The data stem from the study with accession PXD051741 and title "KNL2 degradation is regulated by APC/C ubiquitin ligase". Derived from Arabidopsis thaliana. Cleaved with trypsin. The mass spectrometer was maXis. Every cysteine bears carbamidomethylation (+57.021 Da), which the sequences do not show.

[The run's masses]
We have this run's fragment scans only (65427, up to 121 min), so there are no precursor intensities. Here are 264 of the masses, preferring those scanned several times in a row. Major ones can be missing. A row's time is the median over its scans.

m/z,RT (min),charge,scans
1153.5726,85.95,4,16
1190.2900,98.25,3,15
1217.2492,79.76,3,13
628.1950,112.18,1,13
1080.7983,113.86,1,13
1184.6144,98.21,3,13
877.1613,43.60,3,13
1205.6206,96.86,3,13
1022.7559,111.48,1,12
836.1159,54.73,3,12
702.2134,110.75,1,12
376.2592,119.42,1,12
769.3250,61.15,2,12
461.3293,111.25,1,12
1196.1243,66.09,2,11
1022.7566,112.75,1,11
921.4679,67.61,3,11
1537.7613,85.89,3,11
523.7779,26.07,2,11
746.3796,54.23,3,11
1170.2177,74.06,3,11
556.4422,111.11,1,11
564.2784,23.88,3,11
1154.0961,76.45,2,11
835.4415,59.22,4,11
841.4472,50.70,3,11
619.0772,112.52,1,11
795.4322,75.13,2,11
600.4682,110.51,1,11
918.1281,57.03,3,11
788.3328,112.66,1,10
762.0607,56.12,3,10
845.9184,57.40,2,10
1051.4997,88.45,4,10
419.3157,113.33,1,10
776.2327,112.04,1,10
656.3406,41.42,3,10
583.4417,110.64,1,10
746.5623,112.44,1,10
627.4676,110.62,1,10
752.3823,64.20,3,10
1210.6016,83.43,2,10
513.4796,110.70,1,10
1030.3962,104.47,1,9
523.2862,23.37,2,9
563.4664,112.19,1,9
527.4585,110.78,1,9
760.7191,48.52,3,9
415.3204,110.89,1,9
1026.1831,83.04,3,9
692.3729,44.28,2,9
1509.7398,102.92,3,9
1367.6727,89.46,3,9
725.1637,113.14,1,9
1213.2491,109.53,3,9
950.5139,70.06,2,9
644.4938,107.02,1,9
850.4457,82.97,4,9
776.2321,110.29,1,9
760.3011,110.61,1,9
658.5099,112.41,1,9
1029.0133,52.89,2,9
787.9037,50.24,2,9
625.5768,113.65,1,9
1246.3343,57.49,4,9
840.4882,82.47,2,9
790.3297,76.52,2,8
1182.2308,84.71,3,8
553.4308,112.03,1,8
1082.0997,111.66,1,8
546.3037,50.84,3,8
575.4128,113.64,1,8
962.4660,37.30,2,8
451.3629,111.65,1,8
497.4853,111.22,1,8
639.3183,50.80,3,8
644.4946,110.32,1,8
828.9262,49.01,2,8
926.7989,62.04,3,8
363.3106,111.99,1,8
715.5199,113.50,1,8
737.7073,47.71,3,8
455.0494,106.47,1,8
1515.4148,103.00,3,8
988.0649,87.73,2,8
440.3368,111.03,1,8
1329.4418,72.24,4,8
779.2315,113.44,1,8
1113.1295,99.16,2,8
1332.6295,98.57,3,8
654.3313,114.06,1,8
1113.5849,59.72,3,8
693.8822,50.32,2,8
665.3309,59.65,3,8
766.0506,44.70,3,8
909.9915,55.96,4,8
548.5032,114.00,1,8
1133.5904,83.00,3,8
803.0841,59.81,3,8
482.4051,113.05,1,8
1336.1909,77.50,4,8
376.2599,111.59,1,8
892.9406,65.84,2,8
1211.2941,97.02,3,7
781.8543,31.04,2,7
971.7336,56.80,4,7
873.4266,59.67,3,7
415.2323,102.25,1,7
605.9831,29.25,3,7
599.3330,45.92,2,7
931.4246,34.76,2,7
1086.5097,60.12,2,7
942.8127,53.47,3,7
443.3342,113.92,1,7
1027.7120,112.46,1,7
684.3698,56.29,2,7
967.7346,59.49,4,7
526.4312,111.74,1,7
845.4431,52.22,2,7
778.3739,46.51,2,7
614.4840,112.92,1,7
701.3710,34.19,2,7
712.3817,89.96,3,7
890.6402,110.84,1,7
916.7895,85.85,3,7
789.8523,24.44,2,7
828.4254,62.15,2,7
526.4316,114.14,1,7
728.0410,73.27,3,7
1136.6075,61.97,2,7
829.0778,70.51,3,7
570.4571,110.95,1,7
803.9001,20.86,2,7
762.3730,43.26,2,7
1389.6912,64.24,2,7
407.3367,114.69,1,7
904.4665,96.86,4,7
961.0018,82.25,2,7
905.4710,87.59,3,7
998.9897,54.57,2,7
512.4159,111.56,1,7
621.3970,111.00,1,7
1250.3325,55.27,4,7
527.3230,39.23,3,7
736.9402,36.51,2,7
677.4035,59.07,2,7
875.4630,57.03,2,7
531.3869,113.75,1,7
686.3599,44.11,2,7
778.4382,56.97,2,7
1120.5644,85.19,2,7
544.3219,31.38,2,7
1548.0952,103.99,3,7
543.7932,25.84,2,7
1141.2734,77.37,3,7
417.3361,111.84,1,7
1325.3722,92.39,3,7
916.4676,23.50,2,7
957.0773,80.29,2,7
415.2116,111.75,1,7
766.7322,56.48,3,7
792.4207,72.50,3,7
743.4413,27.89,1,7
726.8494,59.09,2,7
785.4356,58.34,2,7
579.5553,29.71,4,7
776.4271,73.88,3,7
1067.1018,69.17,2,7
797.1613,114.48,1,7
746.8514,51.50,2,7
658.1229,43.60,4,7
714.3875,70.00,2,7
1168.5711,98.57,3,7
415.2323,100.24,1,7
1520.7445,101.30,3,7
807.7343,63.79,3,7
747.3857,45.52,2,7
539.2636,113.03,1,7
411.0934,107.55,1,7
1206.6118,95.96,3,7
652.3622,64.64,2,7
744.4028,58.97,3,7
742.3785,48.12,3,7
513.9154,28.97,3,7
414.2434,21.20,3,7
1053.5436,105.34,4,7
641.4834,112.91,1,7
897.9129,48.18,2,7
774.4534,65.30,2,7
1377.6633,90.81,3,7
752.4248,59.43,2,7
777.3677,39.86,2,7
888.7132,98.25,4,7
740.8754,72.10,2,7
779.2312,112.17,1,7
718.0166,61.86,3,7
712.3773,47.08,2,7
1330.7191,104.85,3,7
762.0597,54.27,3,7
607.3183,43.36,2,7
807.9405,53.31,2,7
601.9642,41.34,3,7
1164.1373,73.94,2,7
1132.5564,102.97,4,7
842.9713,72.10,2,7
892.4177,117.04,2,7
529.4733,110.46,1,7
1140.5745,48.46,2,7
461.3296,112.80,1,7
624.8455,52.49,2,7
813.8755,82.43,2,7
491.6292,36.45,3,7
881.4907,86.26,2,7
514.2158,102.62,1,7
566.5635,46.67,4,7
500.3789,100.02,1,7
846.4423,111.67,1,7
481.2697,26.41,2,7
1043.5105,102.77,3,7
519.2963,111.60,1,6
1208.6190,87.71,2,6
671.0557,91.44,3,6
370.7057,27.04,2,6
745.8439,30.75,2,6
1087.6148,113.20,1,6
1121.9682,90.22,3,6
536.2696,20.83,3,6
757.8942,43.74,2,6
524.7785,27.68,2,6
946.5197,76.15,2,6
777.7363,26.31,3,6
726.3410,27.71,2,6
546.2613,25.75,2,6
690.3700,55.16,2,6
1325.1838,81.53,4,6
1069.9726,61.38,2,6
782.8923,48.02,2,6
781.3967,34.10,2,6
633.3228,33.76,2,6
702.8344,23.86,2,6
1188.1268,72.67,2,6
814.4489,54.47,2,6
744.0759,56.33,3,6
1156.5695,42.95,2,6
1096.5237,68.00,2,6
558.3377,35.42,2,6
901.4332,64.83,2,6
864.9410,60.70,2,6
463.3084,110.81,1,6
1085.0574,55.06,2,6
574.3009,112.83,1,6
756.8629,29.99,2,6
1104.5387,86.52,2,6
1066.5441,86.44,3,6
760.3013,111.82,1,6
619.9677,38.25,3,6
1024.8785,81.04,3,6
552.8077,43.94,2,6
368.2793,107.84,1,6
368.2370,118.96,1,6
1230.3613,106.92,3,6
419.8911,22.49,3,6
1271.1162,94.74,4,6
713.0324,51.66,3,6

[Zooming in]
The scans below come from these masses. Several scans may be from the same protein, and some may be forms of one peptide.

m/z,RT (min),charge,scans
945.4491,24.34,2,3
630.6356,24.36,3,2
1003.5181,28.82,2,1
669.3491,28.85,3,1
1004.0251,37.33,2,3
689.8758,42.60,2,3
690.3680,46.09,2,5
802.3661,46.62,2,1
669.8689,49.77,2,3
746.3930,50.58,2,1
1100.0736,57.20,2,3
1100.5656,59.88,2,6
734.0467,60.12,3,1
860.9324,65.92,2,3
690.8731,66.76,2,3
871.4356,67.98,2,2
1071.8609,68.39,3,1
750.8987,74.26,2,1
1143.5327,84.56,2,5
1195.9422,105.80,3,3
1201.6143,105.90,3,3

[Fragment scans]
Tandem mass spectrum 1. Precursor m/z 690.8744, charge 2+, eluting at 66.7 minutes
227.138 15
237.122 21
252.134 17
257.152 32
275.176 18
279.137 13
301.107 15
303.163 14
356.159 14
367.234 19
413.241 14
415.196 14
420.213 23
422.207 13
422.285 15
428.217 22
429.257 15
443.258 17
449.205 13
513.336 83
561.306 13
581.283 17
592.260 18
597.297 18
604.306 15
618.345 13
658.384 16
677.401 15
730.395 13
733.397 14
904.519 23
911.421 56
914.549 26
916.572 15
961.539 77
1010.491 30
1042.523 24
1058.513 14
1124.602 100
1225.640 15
Fragment annotation:
* 513.336 = y5
* 904.519 = y8 +DIY
* 961.539 = y9 +G
* 1124.602 = y10 +Y
* 1225.640 = y11 +T
* 257.152 = b2 +[Acetyl]-IT
* 420.213 = b3 +Y
* 592.260 = b5 +GD
* 367.234 = internal-PLGV
* 449.205 = internal-YGDI
Match: [Acetyl]-ITYGDIYPLGVK 0.90
Source protein: At4g22010 (SKS4, O65449)

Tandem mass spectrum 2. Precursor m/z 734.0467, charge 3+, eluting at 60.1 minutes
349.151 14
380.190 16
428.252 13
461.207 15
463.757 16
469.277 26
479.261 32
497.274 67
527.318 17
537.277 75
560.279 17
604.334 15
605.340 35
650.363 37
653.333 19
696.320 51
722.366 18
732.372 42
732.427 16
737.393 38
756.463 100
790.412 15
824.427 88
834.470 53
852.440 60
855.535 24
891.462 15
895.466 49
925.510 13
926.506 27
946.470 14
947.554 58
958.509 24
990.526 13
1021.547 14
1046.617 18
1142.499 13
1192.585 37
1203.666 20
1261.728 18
Fragment annotation:
* 537.277 = y4
* 650.363 = y5 +L
* 737.393 = y6 +S
* 824.427 = y7 +S
* 895.466 = y8 +A
* 852.440 = y16++
* 497.274 = b6
* 1192.585 = b13
* 990.526 = y9-H2O
* 380.190 = b5-H2O
* 479.261 = b6-H2O
* 946.470 = b11-H2O
* 469.277 = a6
Match: GVSGPVPN[Deamidated]GPTLDIASSLYQAR 0.80
Source protein: At4g22010 (SKS4, O65449), if the peptide is right

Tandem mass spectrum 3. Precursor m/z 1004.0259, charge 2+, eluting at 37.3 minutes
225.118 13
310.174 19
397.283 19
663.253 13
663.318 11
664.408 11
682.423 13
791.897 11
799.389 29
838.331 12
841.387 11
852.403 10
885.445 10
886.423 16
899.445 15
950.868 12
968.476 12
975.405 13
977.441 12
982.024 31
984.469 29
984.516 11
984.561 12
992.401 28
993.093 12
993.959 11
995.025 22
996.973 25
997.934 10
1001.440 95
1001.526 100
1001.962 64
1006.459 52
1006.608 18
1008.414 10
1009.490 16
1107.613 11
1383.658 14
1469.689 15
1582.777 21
Fragment annotation:
* 310.174 = y2 +YK
* 663.318 = y11++
* 1469.689 = y13 +SG
* 1582.777 = y14 +I
* 791.897 = y14++
* 682.423 = b7
* 664.408 = b7-H2O
* 995.025 = parent-H2O++
Match: TPLIISGPAEKPSDQYYK 0.60
Source protein: Protein translocase subunit SECA1, chloroplastic (SECA1, Q9SYI0), if the peptide is right

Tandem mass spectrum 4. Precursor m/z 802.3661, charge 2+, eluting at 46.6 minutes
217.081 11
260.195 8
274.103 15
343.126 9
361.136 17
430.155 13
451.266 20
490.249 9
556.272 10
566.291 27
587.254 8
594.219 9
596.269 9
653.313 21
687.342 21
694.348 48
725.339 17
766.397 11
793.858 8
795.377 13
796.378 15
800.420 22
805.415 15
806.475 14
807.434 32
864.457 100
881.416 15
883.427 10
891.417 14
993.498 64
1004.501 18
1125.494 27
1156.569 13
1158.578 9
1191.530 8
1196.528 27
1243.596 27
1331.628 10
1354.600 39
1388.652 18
Fragment annotation:
* 451.266 = y3 +YLR
* 566.291 = y4 +D
* 694.348 = y5 +Q
* 807.434 = y6 +L
* 864.457 = y7 +G
* 993.498 = y8 +E
* 1156.569 = y9 +Y
* 1243.596 = y10 +S
* 217.081 = b2 +SE
* 274.103 = b3 +G
* 361.136 = b4 +S
* 343.126 = b4-H2O
* 430.155 = b5-H2O
* 793.858 = parent-NH3++
Match: SEGSSYEGLQDYLR 0.99
Source protein: Protein translocase subunit SECA1, chloroplastic (SECA1, Q9SYI0)

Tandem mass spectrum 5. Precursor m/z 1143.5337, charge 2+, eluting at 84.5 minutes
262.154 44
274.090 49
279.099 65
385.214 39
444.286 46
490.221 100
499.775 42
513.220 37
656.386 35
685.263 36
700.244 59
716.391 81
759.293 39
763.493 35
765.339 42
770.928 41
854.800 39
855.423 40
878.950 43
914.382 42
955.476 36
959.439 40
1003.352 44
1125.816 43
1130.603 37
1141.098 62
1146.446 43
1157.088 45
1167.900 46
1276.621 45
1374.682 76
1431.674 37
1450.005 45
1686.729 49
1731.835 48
Fragment annotation:
* 490.221 = y4
* 716.391 = y6 +LI
* 1130.603 = y10
* 1374.682 = y12 +DE
* 955.476 = y16++
* 700.244 = b5
Match: DFNYCVIDEVDSILIDEAR 0.90
Source protein: Protein translocase subunit SECA1, chloroplastic (SECA1, Q9SYI0)

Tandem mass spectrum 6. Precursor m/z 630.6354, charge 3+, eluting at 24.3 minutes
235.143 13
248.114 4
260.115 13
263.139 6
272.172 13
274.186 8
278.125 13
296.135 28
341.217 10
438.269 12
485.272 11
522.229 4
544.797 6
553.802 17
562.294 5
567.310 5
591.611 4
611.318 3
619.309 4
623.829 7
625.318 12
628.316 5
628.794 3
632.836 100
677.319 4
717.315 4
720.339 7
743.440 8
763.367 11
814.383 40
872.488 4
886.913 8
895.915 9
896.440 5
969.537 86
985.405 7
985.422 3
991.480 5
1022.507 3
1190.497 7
Fragment annotation:
* 341.217 = y3 +PPK
* 438.269 = y4 +P
* 720.339 = y12++
* 814.383 = y14++ +TS
* 895.915 = y15++ +Y
* 263.139 = b2 +VY
* 886.913 = y15-H2O++
* 235.143 = a2
* 522.229 = internal-SYRD
Match: VYTSSTSYRDEYPPPK 0.90
Source protein: At4g22010 (SKS4, O65449)

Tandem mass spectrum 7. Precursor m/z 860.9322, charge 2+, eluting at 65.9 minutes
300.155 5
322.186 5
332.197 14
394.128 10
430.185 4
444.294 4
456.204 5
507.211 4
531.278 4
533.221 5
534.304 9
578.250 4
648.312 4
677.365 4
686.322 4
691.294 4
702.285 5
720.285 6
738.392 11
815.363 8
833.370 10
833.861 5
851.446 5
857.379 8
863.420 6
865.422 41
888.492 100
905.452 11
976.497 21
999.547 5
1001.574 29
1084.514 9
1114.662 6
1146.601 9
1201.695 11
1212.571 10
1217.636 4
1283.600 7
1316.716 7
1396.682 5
Fragment annotation:
* 444.294 = y4
* 888.492 = y8
* 1001.574 = y9 +L
* 1114.662 = y10 +L
* 1201.695 = y11 +S
* 1316.716 = y12 +D
* 720.285 = b7
* 833.370 = b8 +L
* 815.363 = b8-H2O
Match: GESMDSLLPEAFAVVR 0.90
Source protein: Protein translocase subunit SECA1, chloroplastic (SECA1, Q9SYI0)

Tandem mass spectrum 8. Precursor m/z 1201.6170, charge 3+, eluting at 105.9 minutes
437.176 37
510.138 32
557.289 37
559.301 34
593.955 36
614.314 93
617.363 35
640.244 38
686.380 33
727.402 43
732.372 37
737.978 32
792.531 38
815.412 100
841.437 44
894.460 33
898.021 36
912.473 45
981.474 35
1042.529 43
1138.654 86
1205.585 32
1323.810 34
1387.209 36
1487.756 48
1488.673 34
Fragment annotation:
* 557.289 = y5
* 614.314 = y6 +G
* 727.402 = y7 +I
* 841.437 = y8 +N
* 686.380 = b7
* 815.412 = b8 +E
* 912.473 = b9 +P
* 1138.654 = b11 +LI
* 894.460 = b9-H2O
Match: ALVSDSLEPLIIEYAELTM[Oxidation]DDILEANIGPDTPK selected as M+1 0.90
Source protein: Protein translocase subunit SECA1, chloroplastic (SECA1, Q9SYI0)

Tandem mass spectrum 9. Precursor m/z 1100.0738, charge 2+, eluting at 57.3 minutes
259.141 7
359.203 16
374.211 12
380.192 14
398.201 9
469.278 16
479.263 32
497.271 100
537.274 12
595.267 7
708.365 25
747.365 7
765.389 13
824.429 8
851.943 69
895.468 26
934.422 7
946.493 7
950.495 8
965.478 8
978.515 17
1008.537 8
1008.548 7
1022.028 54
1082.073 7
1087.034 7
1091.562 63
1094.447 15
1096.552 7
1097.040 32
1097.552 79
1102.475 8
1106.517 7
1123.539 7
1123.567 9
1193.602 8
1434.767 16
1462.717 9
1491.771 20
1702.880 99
Fragment annotation:
* 374.211 = y3 +QAR
* 537.274 = y4 +Y
* 824.429 = y7 +SSL
* 895.468 = y8 +A
* 1008.548 = y9 +I
* 1123.567 = y10 +D
* 1434.767 = y13 +PTL
* 1491.771 = y14 +G
* 1702.880 = y16 +PN
* 851.943 = y16++
* 978.515 = y19++ +GPV
* 1022.028 = y20++ +S
* 398.201 = b5
* 497.271 = b6 +V
* 708.365 = b8 +PN
* 765.389 = b9 +G
* 380.192 = b5-H2O
* 479.263 = b6-H2O
* 747.365 = b9-H2O
* 469.278 = a6
* 1091.562 = parent-NH3++
Match: GVSGPVPNGPTLDIASSLYQAR 0.98
Source protein: At4g22010 (SKS4, O65449)

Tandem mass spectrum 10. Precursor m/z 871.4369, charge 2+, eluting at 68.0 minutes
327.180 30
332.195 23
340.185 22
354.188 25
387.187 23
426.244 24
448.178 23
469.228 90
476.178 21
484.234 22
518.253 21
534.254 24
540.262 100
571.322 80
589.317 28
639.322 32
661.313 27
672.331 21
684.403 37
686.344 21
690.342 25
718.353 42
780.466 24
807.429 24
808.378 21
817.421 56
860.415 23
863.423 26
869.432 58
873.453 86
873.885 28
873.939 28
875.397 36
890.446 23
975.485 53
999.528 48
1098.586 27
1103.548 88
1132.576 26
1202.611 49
Fragment annotation:
* 332.195 = y3 +GQK
* 589.317 = y5 +AW
* 718.353 = y6 +E
* 817.421 = y7 +V
* 975.485 = y9 +SA
* 1103.548 = y10 +Q
* 1202.611 = y11 +V
* 340.185 = b3 +[Delta:H(2)C(2)]-LAE
* 469.228 = b4 +E
* 540.262 = b5 +A
* 387.187 = internal-SAVE
Match: [Delta:H(2)C(2)]-LAEEAVQSAVEAWGQK 0.85
Source protein: Protein translocase subunit SECA1, chloroplastic (SECA1, Q9SYI0)

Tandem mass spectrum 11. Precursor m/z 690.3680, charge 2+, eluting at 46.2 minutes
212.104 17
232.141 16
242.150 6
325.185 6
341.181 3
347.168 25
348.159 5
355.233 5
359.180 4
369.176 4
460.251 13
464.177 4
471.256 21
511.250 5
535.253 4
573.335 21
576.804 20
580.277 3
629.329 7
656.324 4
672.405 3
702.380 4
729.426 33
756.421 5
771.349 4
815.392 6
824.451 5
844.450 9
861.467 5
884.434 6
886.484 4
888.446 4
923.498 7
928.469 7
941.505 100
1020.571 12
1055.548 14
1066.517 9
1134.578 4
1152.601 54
Fragment annotation:
* 232.141 = y2 +GR
* 347.168 = y3 +N[Deamidated]
* 460.251 = y4 +I
* 573.335 = y5 +L
* 672.405 = y6 +V
* 729.426 = y7 +G
* 844.450 = y8 +D
* 941.505 = y9 +P
* 471.256 = y9++
* 1055.548 = y10 +N
* 1152.601 = y11 +P
* 576.804 = y11++
* 325.185 = b3 +NLP
* 923.498 = y9-H2O
* 212.104 = internal-PN
* 369.176 = internal-PDGV
* 580.277 = internal-PNPDGV
Match: NLPNPDGVLIN[Deamidated]GR 0.99
Source protein: At4g22010 (SKS4, O65449)

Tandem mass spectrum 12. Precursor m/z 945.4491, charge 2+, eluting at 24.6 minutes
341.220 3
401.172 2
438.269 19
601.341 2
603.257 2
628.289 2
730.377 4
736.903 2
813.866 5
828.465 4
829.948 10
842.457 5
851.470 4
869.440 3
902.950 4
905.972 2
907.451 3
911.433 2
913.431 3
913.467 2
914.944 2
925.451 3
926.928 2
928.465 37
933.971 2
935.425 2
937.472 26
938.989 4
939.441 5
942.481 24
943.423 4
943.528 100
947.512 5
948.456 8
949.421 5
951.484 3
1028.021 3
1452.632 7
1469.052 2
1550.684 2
Fragment annotation:
* 341.220 = y3 +PPK
* 438.269 = y4 +P
* 601.341 = y5 +Y
* 730.377 = y6 +E
* 1452.632 = b12
Match: VYTSSTSYRDEYPPPK 0.90
Source protein: At4g22010 (SKS4, O65449)

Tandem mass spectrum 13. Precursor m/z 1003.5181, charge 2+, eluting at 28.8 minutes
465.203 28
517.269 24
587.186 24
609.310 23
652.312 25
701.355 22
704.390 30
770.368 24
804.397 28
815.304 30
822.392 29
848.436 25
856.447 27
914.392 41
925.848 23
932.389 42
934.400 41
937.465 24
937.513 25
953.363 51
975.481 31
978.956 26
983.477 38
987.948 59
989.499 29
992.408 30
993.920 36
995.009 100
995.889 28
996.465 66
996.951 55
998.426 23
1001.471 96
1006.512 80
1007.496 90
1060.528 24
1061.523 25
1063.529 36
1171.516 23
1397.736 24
Fragment annotation:
* 517.269 = y4
* 1397.736 = y12
* 609.310 = b6
* 995.009 = parent-NH3++
Match: EAGITHEVLNAKPENVER 0.60
Source protein: Protein translocase subunit SECA1, chloroplastic (SECA1, Q9SYI0), if the peptide is right

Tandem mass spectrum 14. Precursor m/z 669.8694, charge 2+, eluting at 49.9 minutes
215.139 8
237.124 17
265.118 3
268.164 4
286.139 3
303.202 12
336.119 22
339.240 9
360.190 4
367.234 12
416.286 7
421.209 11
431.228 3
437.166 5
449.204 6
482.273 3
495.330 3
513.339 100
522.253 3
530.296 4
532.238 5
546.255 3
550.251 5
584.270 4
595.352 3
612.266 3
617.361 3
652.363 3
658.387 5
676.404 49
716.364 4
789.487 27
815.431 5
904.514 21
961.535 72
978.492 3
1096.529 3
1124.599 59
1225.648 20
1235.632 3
Relative to scan 1, the neutral mass is about 42.01 Da lighter. Recurring here: that scan's y5, y8, y9, y10 and y11. Shifted by that mass: that scan's b2 to 215.139, b5 to 550.251.
Fragment annotation:
* 303.202 = y3 +GVK
* 416.286 = y4 +L
* 513.339 = y5 +P
* 676.404 = y6 +Y
* 789.487 = y7 +I
* 904.514 = y8 +D
* 961.535 = y9 +G
* 1124.599 = y10 +Y
* 1225.648 = y11 +T
* 215.139 = b2 +IT
* 550.251 = b5 +YGD
* 360.190 = b3-H2O
* 532.238 = b5-H2O
* 522.253 = a5
* 237.124 = internal-TY-CO
* 265.118 = internal-TY
* 268.164 = internal-PLG
* 286.139 = internal-GDI
* 336.119 = internal-YGD
* 367.234 = internal-PLGV
* 431.228 = internal-YPLG
* 437.166 = internal-TYGD
* 449.204 = internal-YGDI
Match: ITYGDIYPLGVK 0.99
Source protein: At4g22010 (SKS4, O65449)

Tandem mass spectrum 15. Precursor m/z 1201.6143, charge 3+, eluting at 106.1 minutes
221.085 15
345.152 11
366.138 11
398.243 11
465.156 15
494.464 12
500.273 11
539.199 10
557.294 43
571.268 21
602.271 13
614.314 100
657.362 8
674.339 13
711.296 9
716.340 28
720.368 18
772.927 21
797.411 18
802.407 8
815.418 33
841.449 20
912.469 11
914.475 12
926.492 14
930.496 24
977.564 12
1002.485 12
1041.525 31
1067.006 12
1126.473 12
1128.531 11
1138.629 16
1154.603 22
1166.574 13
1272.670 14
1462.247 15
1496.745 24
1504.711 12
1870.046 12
Fragment annotation:
* 557.294 = y5
* 614.314 = y6 +G
* 841.449 = y8 +NI
* 1041.525 = y10 +EA
* 1154.603 = y11 +L
* 815.418 = b8
* 912.469 = b9 +P
* 1138.629 = b11 +LI
* 797.411 = b8-H2O
Match: ALVSDSLEPLIIEYAELTM[Oxidation]DDILEANIGPDTPK selected as M+1 0.90
Source protein: Protein translocase subunit SECA1, chloroplastic (SECA1, Q9SYI0)

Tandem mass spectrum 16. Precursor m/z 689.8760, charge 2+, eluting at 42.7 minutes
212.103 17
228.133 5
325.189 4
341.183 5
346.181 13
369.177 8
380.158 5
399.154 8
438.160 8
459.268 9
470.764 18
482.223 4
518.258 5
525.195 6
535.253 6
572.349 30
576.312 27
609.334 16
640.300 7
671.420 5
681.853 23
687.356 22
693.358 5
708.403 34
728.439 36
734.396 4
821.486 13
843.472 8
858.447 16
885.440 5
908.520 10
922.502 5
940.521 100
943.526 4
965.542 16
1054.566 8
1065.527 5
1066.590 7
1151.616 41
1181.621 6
Relative to scan 11, the neutral mass is about 0.98 Da lighter. Recurring here: that scan's b3. Shifted by that mass: scan 11's y3 to 346.181, y4 to 459.268, y5 to 572.349, y6 to 671.420, y7 to 728.439.
Fragment annotation:
* 346.181 = y3 +NGR
* 459.268 = y4 +I
* 572.349 = y5 +L
* 671.420 = y6 +V
* 728.439 = y7 +G
* 843.472 = y8 +D
* 940.521 = y9 +P
* 470.764 = y9++
* 1054.566 = y10 +N
* 1151.616 = y11 +P
* 576.312 = y11++
* 228.133 = b2 +NL
* 325.189 = b3 +P
* 922.502 = y9-H2O
* 212.103 = internal-PN
* 369.177 = internal-PDGV
Match: NLPNPDGVLINGR 0.99
Source protein: At4g22010 (SKS4, O65449)
Likely also present: QADTGSIVSLYAR/2 at m/z 690.86, with y5 609.334, y6 708.403, y7 821.486, y8 908.520, y9 965.542, y10 1066.590, y11 1181.621

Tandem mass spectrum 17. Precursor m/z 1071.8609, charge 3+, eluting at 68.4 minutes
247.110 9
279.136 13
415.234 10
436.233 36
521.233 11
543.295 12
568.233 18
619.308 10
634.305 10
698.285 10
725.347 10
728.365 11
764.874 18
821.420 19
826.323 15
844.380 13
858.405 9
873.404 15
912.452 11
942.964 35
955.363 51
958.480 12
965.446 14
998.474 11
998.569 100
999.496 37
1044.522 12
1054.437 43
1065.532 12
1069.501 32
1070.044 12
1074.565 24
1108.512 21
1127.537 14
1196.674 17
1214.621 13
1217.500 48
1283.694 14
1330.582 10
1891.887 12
Fragment annotation:
* 436.233 = y3 +NFR
* 725.347 = y6 +M[Oxidation]AA
* 998.474 = y9 +SSV
* 873.404 = y17++
* 965.446 = y19++ +PS
* 998.569 = b10
* 1196.674 = b12 +PT
* 1283.694 = b13 +S
* 1108.512 = y10-H2O
* 1065.532 = parent-H2O+++
Match: IPGVFNLGSIPTSPSGGN[Deamidated]GGYLQSSVM[Oxidation]AANFR selected as M+1 0.25
Source protein: At4g22010 (SKS4, O65449), if the peptide is right

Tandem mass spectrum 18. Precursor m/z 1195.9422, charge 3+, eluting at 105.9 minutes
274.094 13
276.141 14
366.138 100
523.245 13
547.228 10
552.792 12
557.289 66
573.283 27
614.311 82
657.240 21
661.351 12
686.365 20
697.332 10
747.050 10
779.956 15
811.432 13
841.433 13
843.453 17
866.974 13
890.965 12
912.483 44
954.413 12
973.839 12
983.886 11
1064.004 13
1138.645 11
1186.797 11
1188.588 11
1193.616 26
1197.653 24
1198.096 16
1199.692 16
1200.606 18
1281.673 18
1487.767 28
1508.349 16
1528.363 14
Fragment annotation:
* 557.289 = y5
* 614.311 = y6 +G
* 841.433 = y8 +NI
* 912.483 = y9 +A
* 573.283 = b6
* 686.365 = b7 +L
* 1138.645 = b11
Match: ALVSDSLEPLIIEYAELTMDDILEANIGPDTPK 0.60
Source protein: Protein translocase subunit SECA1, chloroplastic (SECA1, Q9SYI0), if the peptide is right

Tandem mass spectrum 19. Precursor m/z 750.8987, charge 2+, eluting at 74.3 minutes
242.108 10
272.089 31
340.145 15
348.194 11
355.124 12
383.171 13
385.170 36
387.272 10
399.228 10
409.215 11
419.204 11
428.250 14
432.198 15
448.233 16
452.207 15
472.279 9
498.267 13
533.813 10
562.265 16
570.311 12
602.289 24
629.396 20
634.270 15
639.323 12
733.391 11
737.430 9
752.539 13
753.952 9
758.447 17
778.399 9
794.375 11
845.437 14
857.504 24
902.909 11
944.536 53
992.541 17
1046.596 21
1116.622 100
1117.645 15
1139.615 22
Fragment annotation:
* 387.272 = y3 +VLR
* 629.396 = y5 +EL
* 758.447 = y6 +E
* 857.504 = y7 +V
* 944.536 = y8 +S
* 1116.622 = y10 +AT
* 272.089 = b2 +[Acetyl]-DN
* 385.170 = b3 +L
Match: [Acetyl]-DNLATSVEELVLR 0.85
Source protein: Protein translocase subunit SECA1, chloroplastic (SECA1, Q9SYI0)

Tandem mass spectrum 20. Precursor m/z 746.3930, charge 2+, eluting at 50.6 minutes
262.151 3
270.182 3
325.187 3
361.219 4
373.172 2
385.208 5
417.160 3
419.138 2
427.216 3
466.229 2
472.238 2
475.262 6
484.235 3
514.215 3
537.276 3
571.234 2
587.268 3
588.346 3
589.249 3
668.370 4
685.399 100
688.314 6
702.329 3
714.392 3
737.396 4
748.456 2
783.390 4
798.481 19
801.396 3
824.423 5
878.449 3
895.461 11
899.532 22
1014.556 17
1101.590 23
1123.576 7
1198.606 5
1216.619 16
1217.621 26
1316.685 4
Compared with scan 9, this peptide measures about 707.36 Da lighter. Recurring here: scan 9's y4, y7, y8 and y10.
Fragment annotation:
* 537.276 = y4
* 737.396 = y6 +SL
* 824.423 = y7 +S
* 895.461 = y8 +A
* 1123.576 = y10 +DI
* 484.235 = b5
* 668.370 = b7 +IA
* 878.449 = y8-NH3
* 466.229 = b5-H2O
Match: GPTLDIASSLYQAR 0.90
Source protein: At4g22010 (SKS4, O65449)

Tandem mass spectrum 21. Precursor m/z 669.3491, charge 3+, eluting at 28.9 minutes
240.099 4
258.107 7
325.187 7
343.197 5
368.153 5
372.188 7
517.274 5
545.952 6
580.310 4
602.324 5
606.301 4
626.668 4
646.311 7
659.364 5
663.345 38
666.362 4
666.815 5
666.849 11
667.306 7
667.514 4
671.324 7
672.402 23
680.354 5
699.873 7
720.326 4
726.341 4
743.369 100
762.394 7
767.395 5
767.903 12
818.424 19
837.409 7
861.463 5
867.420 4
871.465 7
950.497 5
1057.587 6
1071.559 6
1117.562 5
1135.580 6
Fragment annotation:
* 517.274 = y4
* 646.311 = y5 +E
* 743.369 = y6 +P
* 372.188 = y6++
* 871.465 = y7 +K
* 767.903 = y13++
* 818.424 = y14++ +T
* 258.107 = b3 +EAG
* 837.409 = b8
* 950.497 = b9 +L
* 1135.580 = b11 +NA
* 726.341 = y6-NH3
* 240.099 = b3-H2O
* 720.326 = b7-H2O
* 1117.562 = b11-H2O
* 663.345 = parent-H2O+++
* 343.197 = internal-AGIT
Match: EAGITHEVLNAKPENVER 0.99
Source protein: Protein translocase subunit SECA1, chloroplastic (SECA1, Q9SYI0)

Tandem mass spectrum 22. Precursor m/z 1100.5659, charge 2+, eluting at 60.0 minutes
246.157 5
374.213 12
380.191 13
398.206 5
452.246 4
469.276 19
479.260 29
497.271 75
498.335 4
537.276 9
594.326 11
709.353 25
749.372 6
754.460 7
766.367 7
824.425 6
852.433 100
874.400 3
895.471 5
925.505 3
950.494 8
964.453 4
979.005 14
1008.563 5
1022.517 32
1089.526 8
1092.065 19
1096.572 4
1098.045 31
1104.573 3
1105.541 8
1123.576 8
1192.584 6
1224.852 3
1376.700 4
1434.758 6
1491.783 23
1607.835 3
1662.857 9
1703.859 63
Compared with scan 9, this peptide measures about 0.98 Da heavier. Recurring here: scan 9's y3, y4, y7, y8, y9, y10, y13 and y14. Shifted by that mass, divided by the ion's charge: that scan's b8 to 709.353, b9 to 766.367, y16 to 1703.859, y16++ to 852.433, y19++ to 979.005.
Fragment annotation:
* 246.157 = y2 +AR
* 374.213 = y3 +Q
* 537.276 = y4 +Y
* 824.425 = y7 +SSL
* 895.471 = y8 +A
* 1008.563 = y9 +I
* 1123.576 = y10 +D
* 1434.758 = y13 +PTL
* 1491.783 = y14 +G
* 1703.859 = y16 +PN[Deamidated]
* 852.433 = y16++
* 950.494 = y18++ +PV
* 979.005 = y19++ +G
* 1022.517 = y20++ +S
* 398.206 = b5
* 497.271 = b6 +V
* 594.326 = b7 +P
* 709.353 = b8 +N[Deamidated]
* 766.367 = b9 +G
* 1192.584 = b13
* 1376.700 = b15 +IA
* 380.191 = b5-H2O
* 479.260 = b6-H2O
* 469.276 = a6
* 1092.065 = parent-NH3++
Match: GVSGPVPN[Deamidated]GPTLDIASSLYQAR 0.98
Source protein: At4g22010 (SKS4, O65449)

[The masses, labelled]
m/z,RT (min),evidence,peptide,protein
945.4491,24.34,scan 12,VYTSSTSYRDEYPPPK,SKS4
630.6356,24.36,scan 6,VYTSSTSYRDEYPPPK,SKS4
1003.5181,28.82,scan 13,EAGITHEVLNAKPENVER (uncertain),"SECA1, if the peptide is right"
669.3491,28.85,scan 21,EAGITHEVLNAKPENVER,SECA1
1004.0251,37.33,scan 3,TPLIISGPAEKPSDQYYK (uncertain),"SECA1, if the peptide is right"
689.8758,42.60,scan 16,NLPNPDGVLINGR,SKS4
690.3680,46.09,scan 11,NLPNPDGVLIN[Deamidated]GR,SKS4
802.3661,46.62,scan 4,SEGSSYEGLQDYLR,SECA1
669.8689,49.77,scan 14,ITYGDIYPLGVK,SKS4
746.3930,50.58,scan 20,GPTLDIASSLYQAR,SKS4
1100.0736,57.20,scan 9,GVSGPVPNGPTLDIASSLYQAR,SKS4
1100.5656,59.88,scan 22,GVSGPVPN[Deamidated]GPTLDIASSLYQAR,SKS4
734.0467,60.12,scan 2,GVSGPVPN[Deamidated]GPTLDIASSLYQAR (uncertain),"SKS4, if the peptide is right"
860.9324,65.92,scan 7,GESMDSLLPEAFAVVR,SECA1
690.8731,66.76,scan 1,[Acetyl]-ITYGDIYPLGVK,SKS4
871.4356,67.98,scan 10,[Delta:H(2)C(2)]-LAEEAVQSAVEAWGQK,SECA1
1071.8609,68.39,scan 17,IPGVFNLGSIPTSPSGGN[Deamidated]GGYLQSSVM[Oxidation]AANFR selected as M+1 (only a guess),"SKS4, if the peptide is right"
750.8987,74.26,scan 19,[Acetyl]-DNLATSVEELVLR,SECA1
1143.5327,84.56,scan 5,DFNYCVIDEVDSILIDEAR,SECA1
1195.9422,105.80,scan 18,ALVSDSLEPLIIEYAELTMDDILEANIGPDTPK (uncertain),"SECA1, if the peptide is right"
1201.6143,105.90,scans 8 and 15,ALVSDSLEPLIIEYAELTM[Oxidation]DDILEANIGPDTPK selected as M+1,SECA1

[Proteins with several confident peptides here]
- Scans 1, 6, 9, 11, 12, 14, 16, 20 and 22: 5 peptides of At4g22010 (SKS4, O65449). These scans cover residues 32-43, 183-195, 298-319 and 510-525 of its 541 residues. Scans 2 and 17 may belong here too.
- Scans 4, 5, 7, 8, 10, 15, 19 and 21: 7 peptides of Protein translocase subunit SECA1, chloroplastic (SECA1, Q9SYI0). These scans cover residues 131-146, 263-294, 526-543, 630-645, 812-844 and 873-886 of its 1022 residues. Scans 3, 13 and 18 may belong here too.